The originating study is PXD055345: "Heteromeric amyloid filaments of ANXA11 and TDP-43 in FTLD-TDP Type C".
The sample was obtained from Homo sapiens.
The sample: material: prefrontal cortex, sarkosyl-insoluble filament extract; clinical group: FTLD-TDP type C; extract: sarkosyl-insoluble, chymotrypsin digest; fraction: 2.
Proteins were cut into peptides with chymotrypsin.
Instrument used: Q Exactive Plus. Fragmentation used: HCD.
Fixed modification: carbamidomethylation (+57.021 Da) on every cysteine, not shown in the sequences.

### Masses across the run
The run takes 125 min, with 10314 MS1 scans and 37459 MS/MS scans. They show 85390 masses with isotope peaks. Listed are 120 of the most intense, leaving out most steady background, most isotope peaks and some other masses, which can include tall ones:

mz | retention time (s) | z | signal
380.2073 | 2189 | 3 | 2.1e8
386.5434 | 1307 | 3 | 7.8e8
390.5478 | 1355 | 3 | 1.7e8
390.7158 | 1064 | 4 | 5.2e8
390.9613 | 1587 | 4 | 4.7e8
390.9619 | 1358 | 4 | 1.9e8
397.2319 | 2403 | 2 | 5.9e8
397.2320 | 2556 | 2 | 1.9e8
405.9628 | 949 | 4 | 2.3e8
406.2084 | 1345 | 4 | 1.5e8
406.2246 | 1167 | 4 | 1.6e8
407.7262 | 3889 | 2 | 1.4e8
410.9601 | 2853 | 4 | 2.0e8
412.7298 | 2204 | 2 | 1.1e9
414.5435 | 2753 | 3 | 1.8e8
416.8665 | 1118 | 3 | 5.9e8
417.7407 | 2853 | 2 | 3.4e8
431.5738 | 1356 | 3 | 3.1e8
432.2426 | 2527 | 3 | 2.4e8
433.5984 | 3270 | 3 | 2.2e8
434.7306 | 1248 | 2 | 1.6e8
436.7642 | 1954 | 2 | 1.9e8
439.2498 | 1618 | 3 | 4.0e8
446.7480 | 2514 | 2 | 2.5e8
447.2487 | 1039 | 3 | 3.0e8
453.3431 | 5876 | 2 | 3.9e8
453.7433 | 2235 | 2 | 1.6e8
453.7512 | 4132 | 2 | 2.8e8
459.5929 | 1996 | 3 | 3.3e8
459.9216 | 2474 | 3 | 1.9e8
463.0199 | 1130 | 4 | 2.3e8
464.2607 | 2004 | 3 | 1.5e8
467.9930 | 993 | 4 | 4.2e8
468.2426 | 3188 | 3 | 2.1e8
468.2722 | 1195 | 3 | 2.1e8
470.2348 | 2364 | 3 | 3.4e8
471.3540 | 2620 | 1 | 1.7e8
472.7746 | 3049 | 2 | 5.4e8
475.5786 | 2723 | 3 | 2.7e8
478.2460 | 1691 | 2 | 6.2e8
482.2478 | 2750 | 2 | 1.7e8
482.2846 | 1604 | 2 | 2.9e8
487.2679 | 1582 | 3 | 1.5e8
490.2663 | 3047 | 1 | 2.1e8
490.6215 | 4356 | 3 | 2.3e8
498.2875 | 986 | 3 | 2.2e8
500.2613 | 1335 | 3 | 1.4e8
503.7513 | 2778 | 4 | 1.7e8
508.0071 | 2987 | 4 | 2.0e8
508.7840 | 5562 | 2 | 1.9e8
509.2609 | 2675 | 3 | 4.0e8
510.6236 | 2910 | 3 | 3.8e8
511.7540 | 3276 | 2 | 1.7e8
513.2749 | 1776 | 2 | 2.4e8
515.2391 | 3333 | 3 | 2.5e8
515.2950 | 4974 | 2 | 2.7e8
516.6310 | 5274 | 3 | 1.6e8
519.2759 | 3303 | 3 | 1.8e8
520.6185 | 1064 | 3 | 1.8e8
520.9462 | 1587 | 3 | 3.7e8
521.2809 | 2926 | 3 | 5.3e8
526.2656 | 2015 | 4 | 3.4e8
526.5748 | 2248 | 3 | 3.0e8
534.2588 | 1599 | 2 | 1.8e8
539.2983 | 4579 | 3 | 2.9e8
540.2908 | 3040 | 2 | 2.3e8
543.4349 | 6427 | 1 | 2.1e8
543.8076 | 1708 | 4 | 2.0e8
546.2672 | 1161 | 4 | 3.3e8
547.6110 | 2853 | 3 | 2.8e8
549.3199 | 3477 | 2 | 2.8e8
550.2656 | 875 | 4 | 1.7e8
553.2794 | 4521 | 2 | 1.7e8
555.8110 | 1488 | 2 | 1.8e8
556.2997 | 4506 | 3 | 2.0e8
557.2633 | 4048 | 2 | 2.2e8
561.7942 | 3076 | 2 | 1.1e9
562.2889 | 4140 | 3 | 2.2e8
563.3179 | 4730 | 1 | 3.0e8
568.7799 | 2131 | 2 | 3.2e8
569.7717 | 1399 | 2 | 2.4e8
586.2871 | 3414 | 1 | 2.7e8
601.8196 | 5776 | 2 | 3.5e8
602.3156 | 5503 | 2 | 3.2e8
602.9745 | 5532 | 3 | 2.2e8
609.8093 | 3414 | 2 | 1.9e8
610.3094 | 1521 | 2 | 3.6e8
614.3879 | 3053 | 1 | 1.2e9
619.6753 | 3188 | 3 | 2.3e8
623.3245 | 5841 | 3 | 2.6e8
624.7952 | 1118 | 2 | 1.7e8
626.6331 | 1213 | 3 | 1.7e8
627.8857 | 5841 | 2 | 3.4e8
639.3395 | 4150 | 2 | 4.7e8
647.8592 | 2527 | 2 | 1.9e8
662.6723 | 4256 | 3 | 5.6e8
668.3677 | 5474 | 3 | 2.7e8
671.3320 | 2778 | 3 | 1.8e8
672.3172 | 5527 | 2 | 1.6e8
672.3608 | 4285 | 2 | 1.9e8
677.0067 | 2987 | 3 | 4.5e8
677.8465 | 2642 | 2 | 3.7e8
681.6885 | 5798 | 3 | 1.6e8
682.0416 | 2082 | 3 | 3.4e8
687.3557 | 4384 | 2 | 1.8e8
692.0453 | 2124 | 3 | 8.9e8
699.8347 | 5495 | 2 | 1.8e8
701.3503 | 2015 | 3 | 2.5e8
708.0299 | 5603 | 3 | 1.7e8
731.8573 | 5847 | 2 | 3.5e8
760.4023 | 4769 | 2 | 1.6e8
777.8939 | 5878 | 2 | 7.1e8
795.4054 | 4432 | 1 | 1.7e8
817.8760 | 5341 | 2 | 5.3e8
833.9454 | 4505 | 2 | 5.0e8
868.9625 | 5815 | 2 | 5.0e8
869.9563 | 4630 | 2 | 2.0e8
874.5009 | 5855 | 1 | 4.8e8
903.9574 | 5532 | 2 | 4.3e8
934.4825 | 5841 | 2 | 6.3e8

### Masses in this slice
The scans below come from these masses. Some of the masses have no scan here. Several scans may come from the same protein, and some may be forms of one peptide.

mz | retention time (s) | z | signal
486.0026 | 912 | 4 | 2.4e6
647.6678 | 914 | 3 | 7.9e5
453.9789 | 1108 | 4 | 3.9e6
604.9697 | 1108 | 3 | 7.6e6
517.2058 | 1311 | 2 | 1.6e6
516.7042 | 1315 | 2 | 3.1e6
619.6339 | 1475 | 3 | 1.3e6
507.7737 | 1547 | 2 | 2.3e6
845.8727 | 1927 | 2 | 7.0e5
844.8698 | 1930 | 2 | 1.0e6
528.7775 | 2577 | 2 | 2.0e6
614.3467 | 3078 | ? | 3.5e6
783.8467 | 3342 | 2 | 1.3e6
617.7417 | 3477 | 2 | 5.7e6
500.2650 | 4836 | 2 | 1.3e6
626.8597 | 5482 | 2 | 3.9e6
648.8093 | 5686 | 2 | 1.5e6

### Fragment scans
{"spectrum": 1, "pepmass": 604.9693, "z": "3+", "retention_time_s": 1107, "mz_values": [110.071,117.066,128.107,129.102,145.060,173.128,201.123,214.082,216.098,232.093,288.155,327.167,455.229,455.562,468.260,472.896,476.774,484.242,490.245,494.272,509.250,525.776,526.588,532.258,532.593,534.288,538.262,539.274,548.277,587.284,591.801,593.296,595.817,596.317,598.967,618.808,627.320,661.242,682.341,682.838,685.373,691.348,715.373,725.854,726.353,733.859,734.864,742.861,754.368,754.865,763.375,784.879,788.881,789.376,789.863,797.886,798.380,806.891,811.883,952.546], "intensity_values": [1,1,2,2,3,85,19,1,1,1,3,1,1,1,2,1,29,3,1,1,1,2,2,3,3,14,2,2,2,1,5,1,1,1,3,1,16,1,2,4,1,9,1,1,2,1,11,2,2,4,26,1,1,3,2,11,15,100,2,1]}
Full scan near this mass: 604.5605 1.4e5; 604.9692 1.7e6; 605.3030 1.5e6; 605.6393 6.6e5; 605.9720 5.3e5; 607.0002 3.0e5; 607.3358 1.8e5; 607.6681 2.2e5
Likeliest peptide: SLSGSQADDHIARRTAQ (very strong)
Source protein: Dihydropyrimidinase-related protein 4 (DPYSL4, O14531)
Labelled peaks: y8 = 952.546, y8^2 = 476.774, y9^2 = 534.288, y10^2 = 591.801, y11^2 = 627.320, y12^2 = 691.348, y13^2 = 734.864, y14^2 = 763.375, y14^3 = 509.250, y15^2 = 806.891, y15^3 = 538.262, b2 = 201.123, b3 = 288.155, y6-NH3 = 685.373, y8-NH3^2 = 468.260, y9-NH3^2 = 525.776, y11-NH3^2 = 618.808, y12-H2O^2 = 682.341, y12-NH3^2 = 682.838, y13-H2O^2 = 725.854, y13-NH3^2 = 726.353, y14-H2O^2 = 754.368, y14-NH3^2 = 754.865, y15-H2O^2 = 797.886, y15-NH3^2 = 798.380, b4-H2O = 327.167, a2 = 173.128, precursor-H2O^3 = 598.967, int(SG-CO) = 117.066, int(SG) = 145.060, int(SGS-H2O) = 214.082, int(SQ) = 216.098, int(SGS) = 232.093, H immonium = 110.071

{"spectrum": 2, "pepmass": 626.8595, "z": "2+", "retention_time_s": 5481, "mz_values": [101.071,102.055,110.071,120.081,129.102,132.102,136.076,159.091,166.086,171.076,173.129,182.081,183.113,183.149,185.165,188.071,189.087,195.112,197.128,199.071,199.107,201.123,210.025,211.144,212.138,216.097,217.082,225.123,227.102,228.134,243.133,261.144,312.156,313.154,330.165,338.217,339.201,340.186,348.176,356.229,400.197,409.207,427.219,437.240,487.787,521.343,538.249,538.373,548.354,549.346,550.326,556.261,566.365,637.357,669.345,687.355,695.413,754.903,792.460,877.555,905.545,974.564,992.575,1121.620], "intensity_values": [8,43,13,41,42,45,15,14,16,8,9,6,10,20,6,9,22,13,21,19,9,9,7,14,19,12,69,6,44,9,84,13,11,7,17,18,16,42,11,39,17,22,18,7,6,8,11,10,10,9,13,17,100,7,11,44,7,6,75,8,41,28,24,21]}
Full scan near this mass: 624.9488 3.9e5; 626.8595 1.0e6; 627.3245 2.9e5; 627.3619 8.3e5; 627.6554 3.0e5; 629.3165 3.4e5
Likeliest peptide: KVQPIPELSEL (very strong)
Source protein: Unconventional myosin-XVIIIa (MYO18A, Q92614)
Labelled peaks: y1 = 132.102, y2 = 261.144, y3 = 348.176, y6 = 687.355, b3 = 356.229, b5 = 566.365, b7 = 792.460, b8 = 905.545, b9 = 992.575, b10 = 1121.620, y2-H2O = 243.133, y3-H2O = 330.165, y6-H2O = 669.345, b2-NH3 = 211.144, b3-H2O = 338.217, b3-NH3 = 339.201, b5-H2O = 548.354, b9-H2O = 974.564, b9-H2O^2 = 487.787, a5 = 538.373, a8 = 877.555, int(LS-CO) = 173.129, int(LS-H2O) = 183.113, int(SE-CO) = 189.087, int(SE-H2O) = 199.071, int(PE-CO) = 199.107, int(LS) = 201.123, int(SE) = 217.082, int(PE) = 227.102, int(VQ) = 228.134, int(IPE) = 340.186, int(PELS) = 427.219, int(PIPE) = 437.240, int(PIPEL) = 550.326, int(PELSE) = 556.261, int(PIPELS) = 637.357, Q immonium = 101.071, E immonium = 102.055

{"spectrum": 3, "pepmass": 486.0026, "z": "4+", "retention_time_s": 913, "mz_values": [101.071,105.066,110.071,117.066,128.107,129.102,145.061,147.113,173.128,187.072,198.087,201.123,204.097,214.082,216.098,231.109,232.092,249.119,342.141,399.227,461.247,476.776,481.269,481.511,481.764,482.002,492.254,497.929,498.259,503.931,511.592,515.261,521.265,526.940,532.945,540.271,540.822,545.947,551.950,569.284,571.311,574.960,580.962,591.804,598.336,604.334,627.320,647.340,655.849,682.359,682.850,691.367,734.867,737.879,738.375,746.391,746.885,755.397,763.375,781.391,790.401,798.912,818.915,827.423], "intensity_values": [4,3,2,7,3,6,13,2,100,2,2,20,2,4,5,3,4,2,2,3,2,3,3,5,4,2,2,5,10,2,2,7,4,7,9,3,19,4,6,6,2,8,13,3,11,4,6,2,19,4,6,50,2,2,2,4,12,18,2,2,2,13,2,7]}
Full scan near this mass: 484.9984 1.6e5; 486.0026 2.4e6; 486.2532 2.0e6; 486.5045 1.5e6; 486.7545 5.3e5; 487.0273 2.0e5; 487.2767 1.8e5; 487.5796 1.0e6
Relative to scan 1, this peptide measures about 128.10 Da heavier. Recurring here: scan 1's b2. Moved by the same mass, divided by the ion's charge: that scan's y8^2 to 540.822 (y9^2 here), y9^2 to 598.336 (y10^2 here), y10^2 to 655.849 (y11^2 here), y11^2 to 691.367 (y12^2 here), y12^2 to 755.397 (y13^2 here).
Likeliest peptide: SLSGSQADDHIARRTAQK (very strong)
Source protein: Dihydropyrimidinase-related protein 4 (DPYSL4, O14531)
Labelled peaks: y1 = 147.113, y9^2 = 540.822, y10^2 = 598.336, y10^3 = 399.227, y11^2 = 655.849, y12^2 = 691.367, y12^3 = 461.247, y13^2 = 755.397, y13^3 = 503.931, y14^2 = 798.912, y14^3 = 532.945, y15^2 = 827.423, y15^3 = 551.950, y16^3 = 580.962, b2 = 201.123, y1-H2O = 129.102, y11-NH3^2 = 647.340, y12-H2O^2 = 682.359, y12-NH3^2 = 682.850, y13-H2O^2 = 746.391, y13-NH3^2 = 746.885, y14-NH3^2 = 790.401, y15-NH3^2 = 818.915, a2 = 173.128, int(SG-CO) = 117.066, int(SG) = 145.061, int(AD) = 187.072, int(SQ-H2O) = 198.087, int(SGS-H2O) = 214.082, int(SQ) = 216.098, int(SGS) = 232.092, Q immonium = 101.071, H immonium = 110.071

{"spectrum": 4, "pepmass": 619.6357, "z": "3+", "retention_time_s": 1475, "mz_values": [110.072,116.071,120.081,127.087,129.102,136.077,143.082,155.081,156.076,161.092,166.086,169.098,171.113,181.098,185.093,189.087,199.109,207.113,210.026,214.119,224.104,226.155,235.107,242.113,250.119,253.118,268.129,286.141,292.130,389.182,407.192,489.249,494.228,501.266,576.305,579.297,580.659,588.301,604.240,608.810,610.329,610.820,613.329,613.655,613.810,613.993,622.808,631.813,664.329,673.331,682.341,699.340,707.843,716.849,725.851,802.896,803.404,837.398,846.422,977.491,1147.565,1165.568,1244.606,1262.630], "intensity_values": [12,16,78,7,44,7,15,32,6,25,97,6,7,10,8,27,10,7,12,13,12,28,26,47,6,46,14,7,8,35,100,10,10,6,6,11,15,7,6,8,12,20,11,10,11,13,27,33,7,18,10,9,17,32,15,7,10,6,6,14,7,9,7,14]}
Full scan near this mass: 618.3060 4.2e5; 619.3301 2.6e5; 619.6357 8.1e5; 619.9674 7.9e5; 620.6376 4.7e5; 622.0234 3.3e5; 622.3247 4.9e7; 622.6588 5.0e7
Likeliest peptide: STPKSTKSSSSSPTSPGSF (very strong)
Source protein: Serine/threonine-protein kinase DCLK2 (DCLK2, Q8N568)
Labelled peaks: y1 = 166.086, y2 = 253.118, y4 = 407.192, y5 = 494.228, b2 = 189.087, b3 = 286.141, b5 = 501.266, b12 = 1165.568, b13 = 1262.630, b13^2 = 631.813, b14^2 = 682.341, b15^2 = 725.851, b17^2 = 802.896, b18^2 = 846.422, y2-H2O = 235.107, y3-H2O = 292.130, y4-H2O = 389.182, b3-H2O = 268.129, b4-NH3^2 = 199.109, b12-H2O = 1147.565, b13-H2O = 1244.606, b13-H2O^2 = 622.808, b14-H2O^2 = 673.331, b15-H2O^2 = 716.849, b18-H2O^2 = 837.398, a2 = 161.092, int(PG-CO) = 127.087, int(PG) = 155.081, int(SP) = 185.093, int(SPG-H2O) = 224.104, int(PK) = 226.155, int(SPG) = 242.113, F immonium = 120.081, b17^2 M+1 = 803.404

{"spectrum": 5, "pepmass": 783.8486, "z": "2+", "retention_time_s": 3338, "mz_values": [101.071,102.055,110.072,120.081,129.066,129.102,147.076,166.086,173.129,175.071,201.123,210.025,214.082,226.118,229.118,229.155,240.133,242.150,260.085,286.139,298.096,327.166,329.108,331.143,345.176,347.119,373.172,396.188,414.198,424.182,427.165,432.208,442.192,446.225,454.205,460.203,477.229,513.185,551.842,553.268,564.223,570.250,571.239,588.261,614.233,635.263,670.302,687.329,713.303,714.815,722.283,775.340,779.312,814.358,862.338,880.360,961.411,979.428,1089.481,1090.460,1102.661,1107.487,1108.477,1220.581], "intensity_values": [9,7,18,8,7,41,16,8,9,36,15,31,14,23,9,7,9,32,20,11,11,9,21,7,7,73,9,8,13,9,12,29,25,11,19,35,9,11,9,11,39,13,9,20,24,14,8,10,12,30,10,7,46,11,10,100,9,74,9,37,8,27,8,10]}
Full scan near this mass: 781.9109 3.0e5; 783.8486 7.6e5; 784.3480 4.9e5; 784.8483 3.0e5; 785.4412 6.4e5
Likeliest peptide: SSGDLQVTGSAHCTF (very strong)
Source protein: Dihydropyrimidinase-related protein 4 (DPYSL4, O14531)
Labelled peaks: y1 = 166.086, y3 = 427.165, y4 = 564.223, y5 = 635.263, y7 = 779.312, y8 = 880.360, y9 = 979.428, y10 = 1107.487, y11 = 1220.581, b2 = 175.071, b4 = 347.119, b5 = 460.203, b6 = 588.261, b7 = 687.329, y9-H2O = 961.411, y10-H2O = 1089.481, y10-NH3 = 1090.460, b3-H2O = 214.082, b4-H2O = 329.108, b5-H2O = 442.192, b6-H2O = 570.250, b6-NH3 = 571.239, b7-NH3 = 670.302, a2 = 147.076, a5 = 432.208, int(VT-CO) = 173.129, int(VT) = 201.123, int(DL) = 229.118, int(LQ) = 242.150, int(SGD) = 260.085, int(GDL) = 286.139, int(HC) = 298.096, int(VTGS) = 345.176, int(SGDL) = 373.172, int(GDLQ) = 414.198, Q immonium = 101.071, H immonium = 110.072, F immonium = 120.081

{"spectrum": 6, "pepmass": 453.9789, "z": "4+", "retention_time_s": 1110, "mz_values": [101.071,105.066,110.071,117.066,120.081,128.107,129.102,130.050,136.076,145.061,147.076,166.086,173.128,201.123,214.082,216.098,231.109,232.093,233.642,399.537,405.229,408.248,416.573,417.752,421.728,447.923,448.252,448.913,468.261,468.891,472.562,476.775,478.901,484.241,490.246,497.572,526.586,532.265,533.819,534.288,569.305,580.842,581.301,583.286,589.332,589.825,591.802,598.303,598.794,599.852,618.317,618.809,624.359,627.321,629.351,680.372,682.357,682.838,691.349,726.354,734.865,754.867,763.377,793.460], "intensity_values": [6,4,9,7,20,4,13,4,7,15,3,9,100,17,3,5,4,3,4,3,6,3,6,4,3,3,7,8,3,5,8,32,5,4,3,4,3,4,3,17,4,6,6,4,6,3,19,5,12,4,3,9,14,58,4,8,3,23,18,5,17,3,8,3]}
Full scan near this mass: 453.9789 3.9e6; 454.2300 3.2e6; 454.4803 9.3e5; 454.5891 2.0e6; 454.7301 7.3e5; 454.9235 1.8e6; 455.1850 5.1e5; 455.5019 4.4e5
The same neutral mass as scan 1, at another charge and at about the same time. Recurring here: that scan's b2, y8^2, y9^2, y10^2, y11^2, y12^2, y13^2 and y14^2.
Likeliest peptide: SLSGSQADDHIARRTAQ (very strong)
Source protein: Dihydropyrimidinase-related protein 4 (DPYSL4, O14531)
Labelled peaks: y1 = 147.076, y7^2 = 408.248, y8^2 = 476.775, y9^2 = 534.288, y10^2 = 591.802, y11^2 = 627.321, y12^2 = 691.349, y13^2 = 734.865, y13^3 = 490.246, y14^2 = 763.377, b2 = 201.123, y1-NH3 = 130.050, y8-NH3^2 = 468.261, y10-NH3^2 = 583.286, y11-H2O^2 = 618.317, y11-NH3^2 = 618.809, y12-NH3^2 = 682.838, y13-NH3^2 = 726.354, y14-NH3^2 = 754.867, a2 = 173.128, int(SG-CO) = 117.066, int(SG) = 145.061, int(SGS-H2O) = 214.082, int(SQ) = 216.098, int(SGS) = 232.093, Q immonium = 101.071, H immonium = 110.071

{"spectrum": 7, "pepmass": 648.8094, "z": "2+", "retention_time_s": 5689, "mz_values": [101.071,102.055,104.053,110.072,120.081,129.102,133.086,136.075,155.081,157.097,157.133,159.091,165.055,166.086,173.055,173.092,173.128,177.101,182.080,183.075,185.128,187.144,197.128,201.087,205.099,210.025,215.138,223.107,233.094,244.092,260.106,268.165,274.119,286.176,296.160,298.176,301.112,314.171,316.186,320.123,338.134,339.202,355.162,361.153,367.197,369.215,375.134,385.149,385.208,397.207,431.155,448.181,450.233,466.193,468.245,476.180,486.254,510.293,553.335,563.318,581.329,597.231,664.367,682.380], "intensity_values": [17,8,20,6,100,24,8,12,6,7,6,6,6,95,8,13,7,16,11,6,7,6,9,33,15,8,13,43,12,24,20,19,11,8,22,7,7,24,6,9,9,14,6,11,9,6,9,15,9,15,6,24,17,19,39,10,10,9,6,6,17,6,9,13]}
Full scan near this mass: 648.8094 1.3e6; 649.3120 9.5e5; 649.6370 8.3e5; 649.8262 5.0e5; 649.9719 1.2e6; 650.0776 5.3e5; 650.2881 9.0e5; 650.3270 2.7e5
Likeliest peptide: EALATITMQDGF (very strong)
Source protein: Myelin and lymphocyte protein (MAL, P21145)
Labelled peaks: y1 = 166.086, y2 = 223.107, y3 = 338.134, y4 = 466.193, y5 = 597.231, b2 = 201.087, b3 = 314.171, b4 = 385.208, b5 = 486.254, y2-H2O = 205.099, y3-H2O = 320.123, y4-H2O = 448.181, b2-H2O = 183.075, b3-H2O = 296.160, b4-H2O = 367.197, b5-H2O = 468.245, b6-H2O = 581.329, b7-H2O = 682.380, a1 = 102.055, a2 = 173.092, a3 = 286.176, int(AL-CO) = 157.133, int(DG) = 173.055, int(AL) = 185.128, int(TI-CO) = 187.144, int(TI-H2O) = 197.128, int(TI) = 215.138, int(TM) = 233.094, int(QD) = 244.092, int(MQ) = 260.106, int(TIT-H2O) = 298.176, int(QDG) = 301.112, int(TIT) = 316.186, int(TMQ) = 361.153, int(MQD) = 375.134, int(TMQD) = 476.180, Q immonium = 101.071, M immonium = 104.053, F immonium = 120.081

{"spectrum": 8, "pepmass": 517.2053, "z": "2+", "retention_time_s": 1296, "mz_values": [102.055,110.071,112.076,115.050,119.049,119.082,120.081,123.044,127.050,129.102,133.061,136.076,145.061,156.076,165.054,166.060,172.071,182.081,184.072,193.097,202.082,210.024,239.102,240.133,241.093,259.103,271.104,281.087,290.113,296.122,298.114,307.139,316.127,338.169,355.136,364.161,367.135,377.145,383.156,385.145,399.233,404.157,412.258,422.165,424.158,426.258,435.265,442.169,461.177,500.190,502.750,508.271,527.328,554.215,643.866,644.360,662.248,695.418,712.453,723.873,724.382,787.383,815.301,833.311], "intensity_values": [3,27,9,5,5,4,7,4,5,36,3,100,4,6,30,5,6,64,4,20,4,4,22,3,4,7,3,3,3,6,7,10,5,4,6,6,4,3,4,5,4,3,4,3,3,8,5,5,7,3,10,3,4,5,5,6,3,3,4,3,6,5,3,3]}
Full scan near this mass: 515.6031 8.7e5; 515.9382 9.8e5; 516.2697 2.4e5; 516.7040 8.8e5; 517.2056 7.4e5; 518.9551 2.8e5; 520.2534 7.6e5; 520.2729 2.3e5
Likeliest peptide: GGSYGGGGSGGGY via the M+1 peak (moderate); or GSGGYGGGSGGGY via the M+1 peak (very weak); or GGGYGSGGGSGGY via the M+1 peak (very weak)
Another sequence also explains some of the peaks.
Labelled peaks (top candidate): y1 = 182.081, y2 = 239.102, y3 = 296.122, y7 = 554.215, b2 = 115.050, b3 = 202.082, b5 = 422.165, b3-H2O = 184.072, b5-H2O = 404.157, b6-H2O = 461.177, b9-H2O = 662.248, b12-H2O = 833.311, int(GS-H2O) = 127.050, int(GS) = 145.061, int(GGG) = 172.071, int(GGGS) = 259.103, Y immonium = 136.076

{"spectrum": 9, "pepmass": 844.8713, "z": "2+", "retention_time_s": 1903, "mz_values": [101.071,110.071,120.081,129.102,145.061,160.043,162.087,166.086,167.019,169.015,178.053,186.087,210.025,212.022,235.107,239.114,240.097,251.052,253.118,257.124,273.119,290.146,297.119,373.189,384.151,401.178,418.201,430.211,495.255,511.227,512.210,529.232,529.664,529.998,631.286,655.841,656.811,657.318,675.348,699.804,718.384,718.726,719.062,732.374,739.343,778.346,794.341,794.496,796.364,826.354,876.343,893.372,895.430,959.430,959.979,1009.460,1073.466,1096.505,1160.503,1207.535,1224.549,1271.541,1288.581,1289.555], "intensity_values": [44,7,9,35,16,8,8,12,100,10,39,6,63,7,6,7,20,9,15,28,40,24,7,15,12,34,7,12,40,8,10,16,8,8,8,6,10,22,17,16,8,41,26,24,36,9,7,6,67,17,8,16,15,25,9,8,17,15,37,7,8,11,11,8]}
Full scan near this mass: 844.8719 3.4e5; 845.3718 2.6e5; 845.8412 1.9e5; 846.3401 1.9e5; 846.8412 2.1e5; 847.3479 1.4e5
Likeliest peptide: SGQQQSNYGPM(ox)KGGSF (very strong)
Source protein: Heterogeneous nuclear ribonucleoprotein A3 (HNRNPA3, P51991)
Labelled peaks: y1 = 166.086, y2 = 253.118, y5 = 495.255, y7 = 739.343, y8 = 796.364, y9 = 959.430, y10 = 1073.466, y11 = 1160.503, b2 = 145.061, b3 = 273.119, b4 = 401.178, b5 = 529.232, b8 = 893.372, y2-H2O = 235.107, y7-CH4SO = 675.348, y8-H2O = 778.346, y9-CH4SO = 895.430, y11-CH4SO = 1096.505, y12-NH3 = 1271.541, y13-H2O^2 = 699.804, b4-NH3 = 384.151, b5-H2O = 511.227, b5-NH3 = 512.210, b8-NH3 = 876.343, int(PM(ox)K) = 373.189, int(GPM(ox)K) = 430.211, Q immonium = 101.071, F immonium = 120.081

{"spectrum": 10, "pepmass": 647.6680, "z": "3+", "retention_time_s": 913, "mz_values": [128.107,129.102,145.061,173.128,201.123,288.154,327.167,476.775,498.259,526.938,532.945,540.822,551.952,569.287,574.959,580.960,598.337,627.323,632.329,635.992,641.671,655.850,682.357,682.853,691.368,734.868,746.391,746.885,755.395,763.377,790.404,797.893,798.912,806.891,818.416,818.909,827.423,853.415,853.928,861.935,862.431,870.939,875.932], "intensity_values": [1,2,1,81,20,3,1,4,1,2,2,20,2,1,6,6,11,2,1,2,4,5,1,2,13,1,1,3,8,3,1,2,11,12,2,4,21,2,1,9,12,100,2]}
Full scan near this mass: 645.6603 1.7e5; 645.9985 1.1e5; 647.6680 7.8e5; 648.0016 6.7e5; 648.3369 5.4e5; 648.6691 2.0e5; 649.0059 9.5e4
Same neutral mass as scan 3, in a different charge state and at about the same time. Recurring here: scan 3's y10^2, y11^2, y12^2, y13^2, y14^2, y15^2, y15^3 and y16^3.
Likeliest peptide: SLSGSQADDHIARRTAQK (strong)
Source protein: Dihydropyrimidinase-related protein 4 (DPYSL4, O14531)
Labelled peaks: y9^2 = 540.822, y10^2 = 598.337, y11^2 = 655.850, y12^2 = 691.368, y13^2 = 755.395, y14^2 = 798.912, y15^2 = 827.423, y15^3 = 551.952, y16^2 = 870.939, y16^3 = 580.960, b2 = 201.123, b3 = 288.154, y1-H2O = 129.102, y12-H2O^2 = 682.357, y12-NH3^2 = 682.853, y13-H2O^2 = 746.391, y13-NH3^2 = 746.885, y14-NH3^2 = 790.404, y15-H2O^2 = 818.416, y15-NH3^2 = 818.909, y16-H2O^2 = 861.935, y16-NH3^2 = 862.431, b4-H2O = 327.167, a2 = 173.128, int(SG) = 145.061

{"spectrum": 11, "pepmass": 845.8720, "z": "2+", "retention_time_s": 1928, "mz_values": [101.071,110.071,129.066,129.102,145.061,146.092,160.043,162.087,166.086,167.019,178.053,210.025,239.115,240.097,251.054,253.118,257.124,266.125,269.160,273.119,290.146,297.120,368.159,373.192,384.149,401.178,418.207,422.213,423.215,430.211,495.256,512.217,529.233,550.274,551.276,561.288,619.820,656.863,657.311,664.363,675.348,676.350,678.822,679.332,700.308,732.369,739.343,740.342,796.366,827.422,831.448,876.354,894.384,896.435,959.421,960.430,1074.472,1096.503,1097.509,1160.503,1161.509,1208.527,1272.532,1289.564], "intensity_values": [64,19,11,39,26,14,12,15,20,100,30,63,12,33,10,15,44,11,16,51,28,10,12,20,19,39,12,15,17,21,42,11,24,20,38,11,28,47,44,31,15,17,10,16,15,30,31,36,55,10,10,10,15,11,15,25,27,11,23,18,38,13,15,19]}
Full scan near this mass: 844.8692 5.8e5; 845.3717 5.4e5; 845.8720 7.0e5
Likeliest peptide: SGQQQSNYGPM(ox)KGGSF via the M+2 peak (very strong)
Source protein: Heterogeneous nuclear ribonucleoprotein A3 (HNRNPA3, P51991)
Labelled peaks: y1 = 166.086, y2 = 253.118, y5 = 495.256, y7 = 739.343, y8 = 796.366, y9 = 959.421, y11 = 1160.503, b2 = 145.061, b3 = 273.119, b4 = 401.178, b5 = 529.233, y7-CH4SO = 675.348, y8-CH4SO = 732.369, y11-CH4SO = 1096.503, y13-NH3^2 = 700.308, b4-NH3 = 384.149, b8-NH3 = 876.354, int(PM(ox)K) = 373.192, int(GPM(ox)K) = 430.211, Q immonium = 101.071, y7-CH4SO M+1 = 676.350, y7 M+1 = 740.342, y9 M+1 = 960.430, y11-CH4SO M+1 = 1097.509, y11 M+1 = 1161.509

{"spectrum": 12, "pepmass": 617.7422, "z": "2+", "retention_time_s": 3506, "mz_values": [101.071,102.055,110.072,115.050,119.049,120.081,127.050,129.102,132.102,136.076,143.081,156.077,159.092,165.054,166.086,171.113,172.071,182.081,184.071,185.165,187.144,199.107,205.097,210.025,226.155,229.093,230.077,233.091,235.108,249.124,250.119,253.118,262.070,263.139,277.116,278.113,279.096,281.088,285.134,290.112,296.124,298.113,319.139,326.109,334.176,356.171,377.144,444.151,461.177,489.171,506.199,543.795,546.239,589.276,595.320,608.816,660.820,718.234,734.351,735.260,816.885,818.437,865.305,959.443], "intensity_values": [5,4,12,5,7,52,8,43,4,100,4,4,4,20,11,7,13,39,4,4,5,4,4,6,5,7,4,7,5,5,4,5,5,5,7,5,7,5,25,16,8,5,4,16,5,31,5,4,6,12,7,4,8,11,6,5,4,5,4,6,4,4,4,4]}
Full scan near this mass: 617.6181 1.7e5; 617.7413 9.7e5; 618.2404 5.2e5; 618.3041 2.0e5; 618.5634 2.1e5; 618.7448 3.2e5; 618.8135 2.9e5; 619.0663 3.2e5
Likeliest peptide: GGGGNYNDFGNY (very strong)
Source protein: Heterogeneous nuclear ribonucleoprotein A3 (HNRNPA3, P51991)
Labelled peaks: y1 = 182.081, y2 = 296.124, b2 = 115.050, b3 = 172.071, b4 = 229.093, b6 = 506.199, y2-H2O = 278.113, y2-NH3 = 279.096, b5-NH3 = 326.109, b6-NH3 = 489.171, b9-NH3 = 865.305, int(FG) = 205.097, int(ND) = 230.077, int(FGN) = 319.139, int(NDF) = 377.144, F immonium = 120.081, Y immonium = 136.076

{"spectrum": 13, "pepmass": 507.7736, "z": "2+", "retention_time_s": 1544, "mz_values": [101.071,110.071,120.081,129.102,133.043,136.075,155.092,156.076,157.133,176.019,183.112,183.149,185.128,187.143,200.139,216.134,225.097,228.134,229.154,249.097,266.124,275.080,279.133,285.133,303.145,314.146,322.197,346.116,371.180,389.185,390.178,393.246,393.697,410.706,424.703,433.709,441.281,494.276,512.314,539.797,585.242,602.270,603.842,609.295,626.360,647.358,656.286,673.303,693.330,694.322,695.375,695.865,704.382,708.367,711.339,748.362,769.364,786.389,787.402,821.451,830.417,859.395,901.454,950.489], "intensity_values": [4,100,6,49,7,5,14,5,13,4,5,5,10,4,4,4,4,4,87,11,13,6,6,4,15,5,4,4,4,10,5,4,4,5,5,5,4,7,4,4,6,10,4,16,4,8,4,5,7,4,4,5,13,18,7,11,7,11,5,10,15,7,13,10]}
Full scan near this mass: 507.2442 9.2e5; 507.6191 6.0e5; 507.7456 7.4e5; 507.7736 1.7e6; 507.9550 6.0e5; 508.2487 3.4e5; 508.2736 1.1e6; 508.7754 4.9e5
Likeliest peptide: IAKQANCPL (very strong)
Source protein: Dihydropyrimidinase-related protein 4 (DPYSL4, O14531)
Labelled peaks: y2 = 229.154, y3 = 389.185, y7 = 830.417, y8 = 901.454, b2 = 185.128, b4 = 441.281, b5 = 512.314, b6 = 626.360, b7 = 786.389, b7^2 = 393.697, b7-NH3 = 769.364, b8-NH3^2 = 433.709, a2 = 157.133, int(QAN) = 314.146, int(ANC) = 346.116, Q immonium = 101.071, C(cam) immonium = 133.043

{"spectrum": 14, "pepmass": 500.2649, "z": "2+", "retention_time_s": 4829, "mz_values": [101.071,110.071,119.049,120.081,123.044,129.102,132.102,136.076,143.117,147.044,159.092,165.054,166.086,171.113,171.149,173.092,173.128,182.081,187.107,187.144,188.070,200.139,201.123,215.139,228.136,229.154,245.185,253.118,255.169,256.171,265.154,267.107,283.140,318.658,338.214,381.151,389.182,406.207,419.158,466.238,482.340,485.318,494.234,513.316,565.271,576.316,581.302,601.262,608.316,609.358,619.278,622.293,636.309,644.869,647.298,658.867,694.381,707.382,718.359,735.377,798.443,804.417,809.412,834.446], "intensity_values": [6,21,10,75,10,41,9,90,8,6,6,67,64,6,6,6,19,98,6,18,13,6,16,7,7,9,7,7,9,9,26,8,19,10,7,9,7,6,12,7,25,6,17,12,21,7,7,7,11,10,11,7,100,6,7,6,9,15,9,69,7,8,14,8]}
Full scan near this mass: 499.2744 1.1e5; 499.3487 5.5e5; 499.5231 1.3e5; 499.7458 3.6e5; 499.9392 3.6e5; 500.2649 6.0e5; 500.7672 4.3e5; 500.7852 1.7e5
Likeliest peptide: HENIAAVVF (very strong)
Source protein: Myelin and lymphocyte protein (MAL, P21145)
Labelled peaks: y1 = 166.086, y2 = 265.154, b2 = 267.107, b3 = 381.151, b4 = 494.234, b5 = 565.271, b5^2 = 283.140, b6 = 636.309, b6^2 = 318.658, b7 = 735.377, b8 = 834.446, b6-NH3 = 619.278, a4 = 466.238, a6 = 608.316, a7 = 707.382, H immonium = 110.071, F immonium = 120.081

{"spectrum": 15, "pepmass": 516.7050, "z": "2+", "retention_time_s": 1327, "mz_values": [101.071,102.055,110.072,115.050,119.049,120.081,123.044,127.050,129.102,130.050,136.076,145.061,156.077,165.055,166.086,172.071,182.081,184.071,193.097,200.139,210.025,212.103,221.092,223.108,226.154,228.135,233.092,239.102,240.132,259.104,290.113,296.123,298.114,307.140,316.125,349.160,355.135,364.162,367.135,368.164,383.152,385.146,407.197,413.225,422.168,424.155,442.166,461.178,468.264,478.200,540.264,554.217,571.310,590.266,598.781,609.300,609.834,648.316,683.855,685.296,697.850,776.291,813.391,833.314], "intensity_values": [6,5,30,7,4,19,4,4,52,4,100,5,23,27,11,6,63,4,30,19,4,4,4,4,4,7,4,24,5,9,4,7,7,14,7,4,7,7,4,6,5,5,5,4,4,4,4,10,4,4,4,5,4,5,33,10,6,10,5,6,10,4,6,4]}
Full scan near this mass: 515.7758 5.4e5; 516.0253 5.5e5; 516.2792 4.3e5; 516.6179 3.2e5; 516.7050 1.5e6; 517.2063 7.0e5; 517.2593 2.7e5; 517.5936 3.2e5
Likeliest peptide: GSGGYGGGSGGGY (weak); or GGGYGSGGGSGGY (very weak)
Another sequence also explains some of the peaks.
Labelled peaks (top candidate): y1 = 182.081, y2 = 239.102, y3 = 296.123, y7 = 554.217, b2 = 145.061, b4 = 259.104, b5 = 422.168, y2-H2O = 221.092, b2-H2O = 127.050, b3-H2O = 184.071, b6-H2O = 461.178, b11-H2O = 776.291, b12-H2O = 833.314, int(GGG) = 172.071, Y immonium = 136.076

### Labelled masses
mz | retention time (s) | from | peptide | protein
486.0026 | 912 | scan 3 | SLSGSQADDHIARRTAQK | DPYSL4
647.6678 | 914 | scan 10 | SLSGSQADDHIARRTAQK | DPYSL4
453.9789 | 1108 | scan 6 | SLSGSQADDHIARRTAQ | DPYSL4
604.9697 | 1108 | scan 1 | SLSGSQADDHIARRTAQ | DPYSL4
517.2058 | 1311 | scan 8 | GGSYGGGGSGGGY via the M+1 peak (uncertain) | -
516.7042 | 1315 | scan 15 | GSGGYGGGSGGGY (uncertain) | -
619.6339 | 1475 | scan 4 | STPKSTKSSSSSPTSPGSF | DCLK2
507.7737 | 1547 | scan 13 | IAKQANCPL | DPYSL4
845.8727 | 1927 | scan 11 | SGQQQSNYGPM(ox)KGGSF via the M+2 peak | HNRNPA3
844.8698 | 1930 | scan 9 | SGQQQSNYGPM(ox)KGGSF | HNRNPA3
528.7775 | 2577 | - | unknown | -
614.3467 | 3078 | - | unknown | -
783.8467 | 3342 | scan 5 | SSGDLQVTGSAHCTF | DPYSL4
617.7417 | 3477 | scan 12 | GGGGNYNDFGNY | HNRNPA3
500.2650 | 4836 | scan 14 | HENIAAVVF | MAL
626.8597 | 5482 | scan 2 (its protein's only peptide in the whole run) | KVQPIPELSEL | MYO18A (rests on one peptide)
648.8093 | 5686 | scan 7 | EALATITMQDGF | MAL

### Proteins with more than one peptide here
- Scans 1, 3, 5, 6, 10 and 13: 4 peptides of Dihydropyrimidinase-related protein 4 (DPYSL4, O14531). These scans cover residues 242-250, 322-336 and 540-557 of its 572 residues.
- Scans 7 and 14: 2 peptides of Myelin and lymphocyte protein (MAL, P21145). These scans cover residues 106-117 and 123-131 of its 153 residues.
- Scans 9, 11 and 12: 2 peptides of Heterogeneous nuclear ribonucleoprotein A3 (HNRNPA3, P51991). These scans cover residues 324-351 of its 378 residues.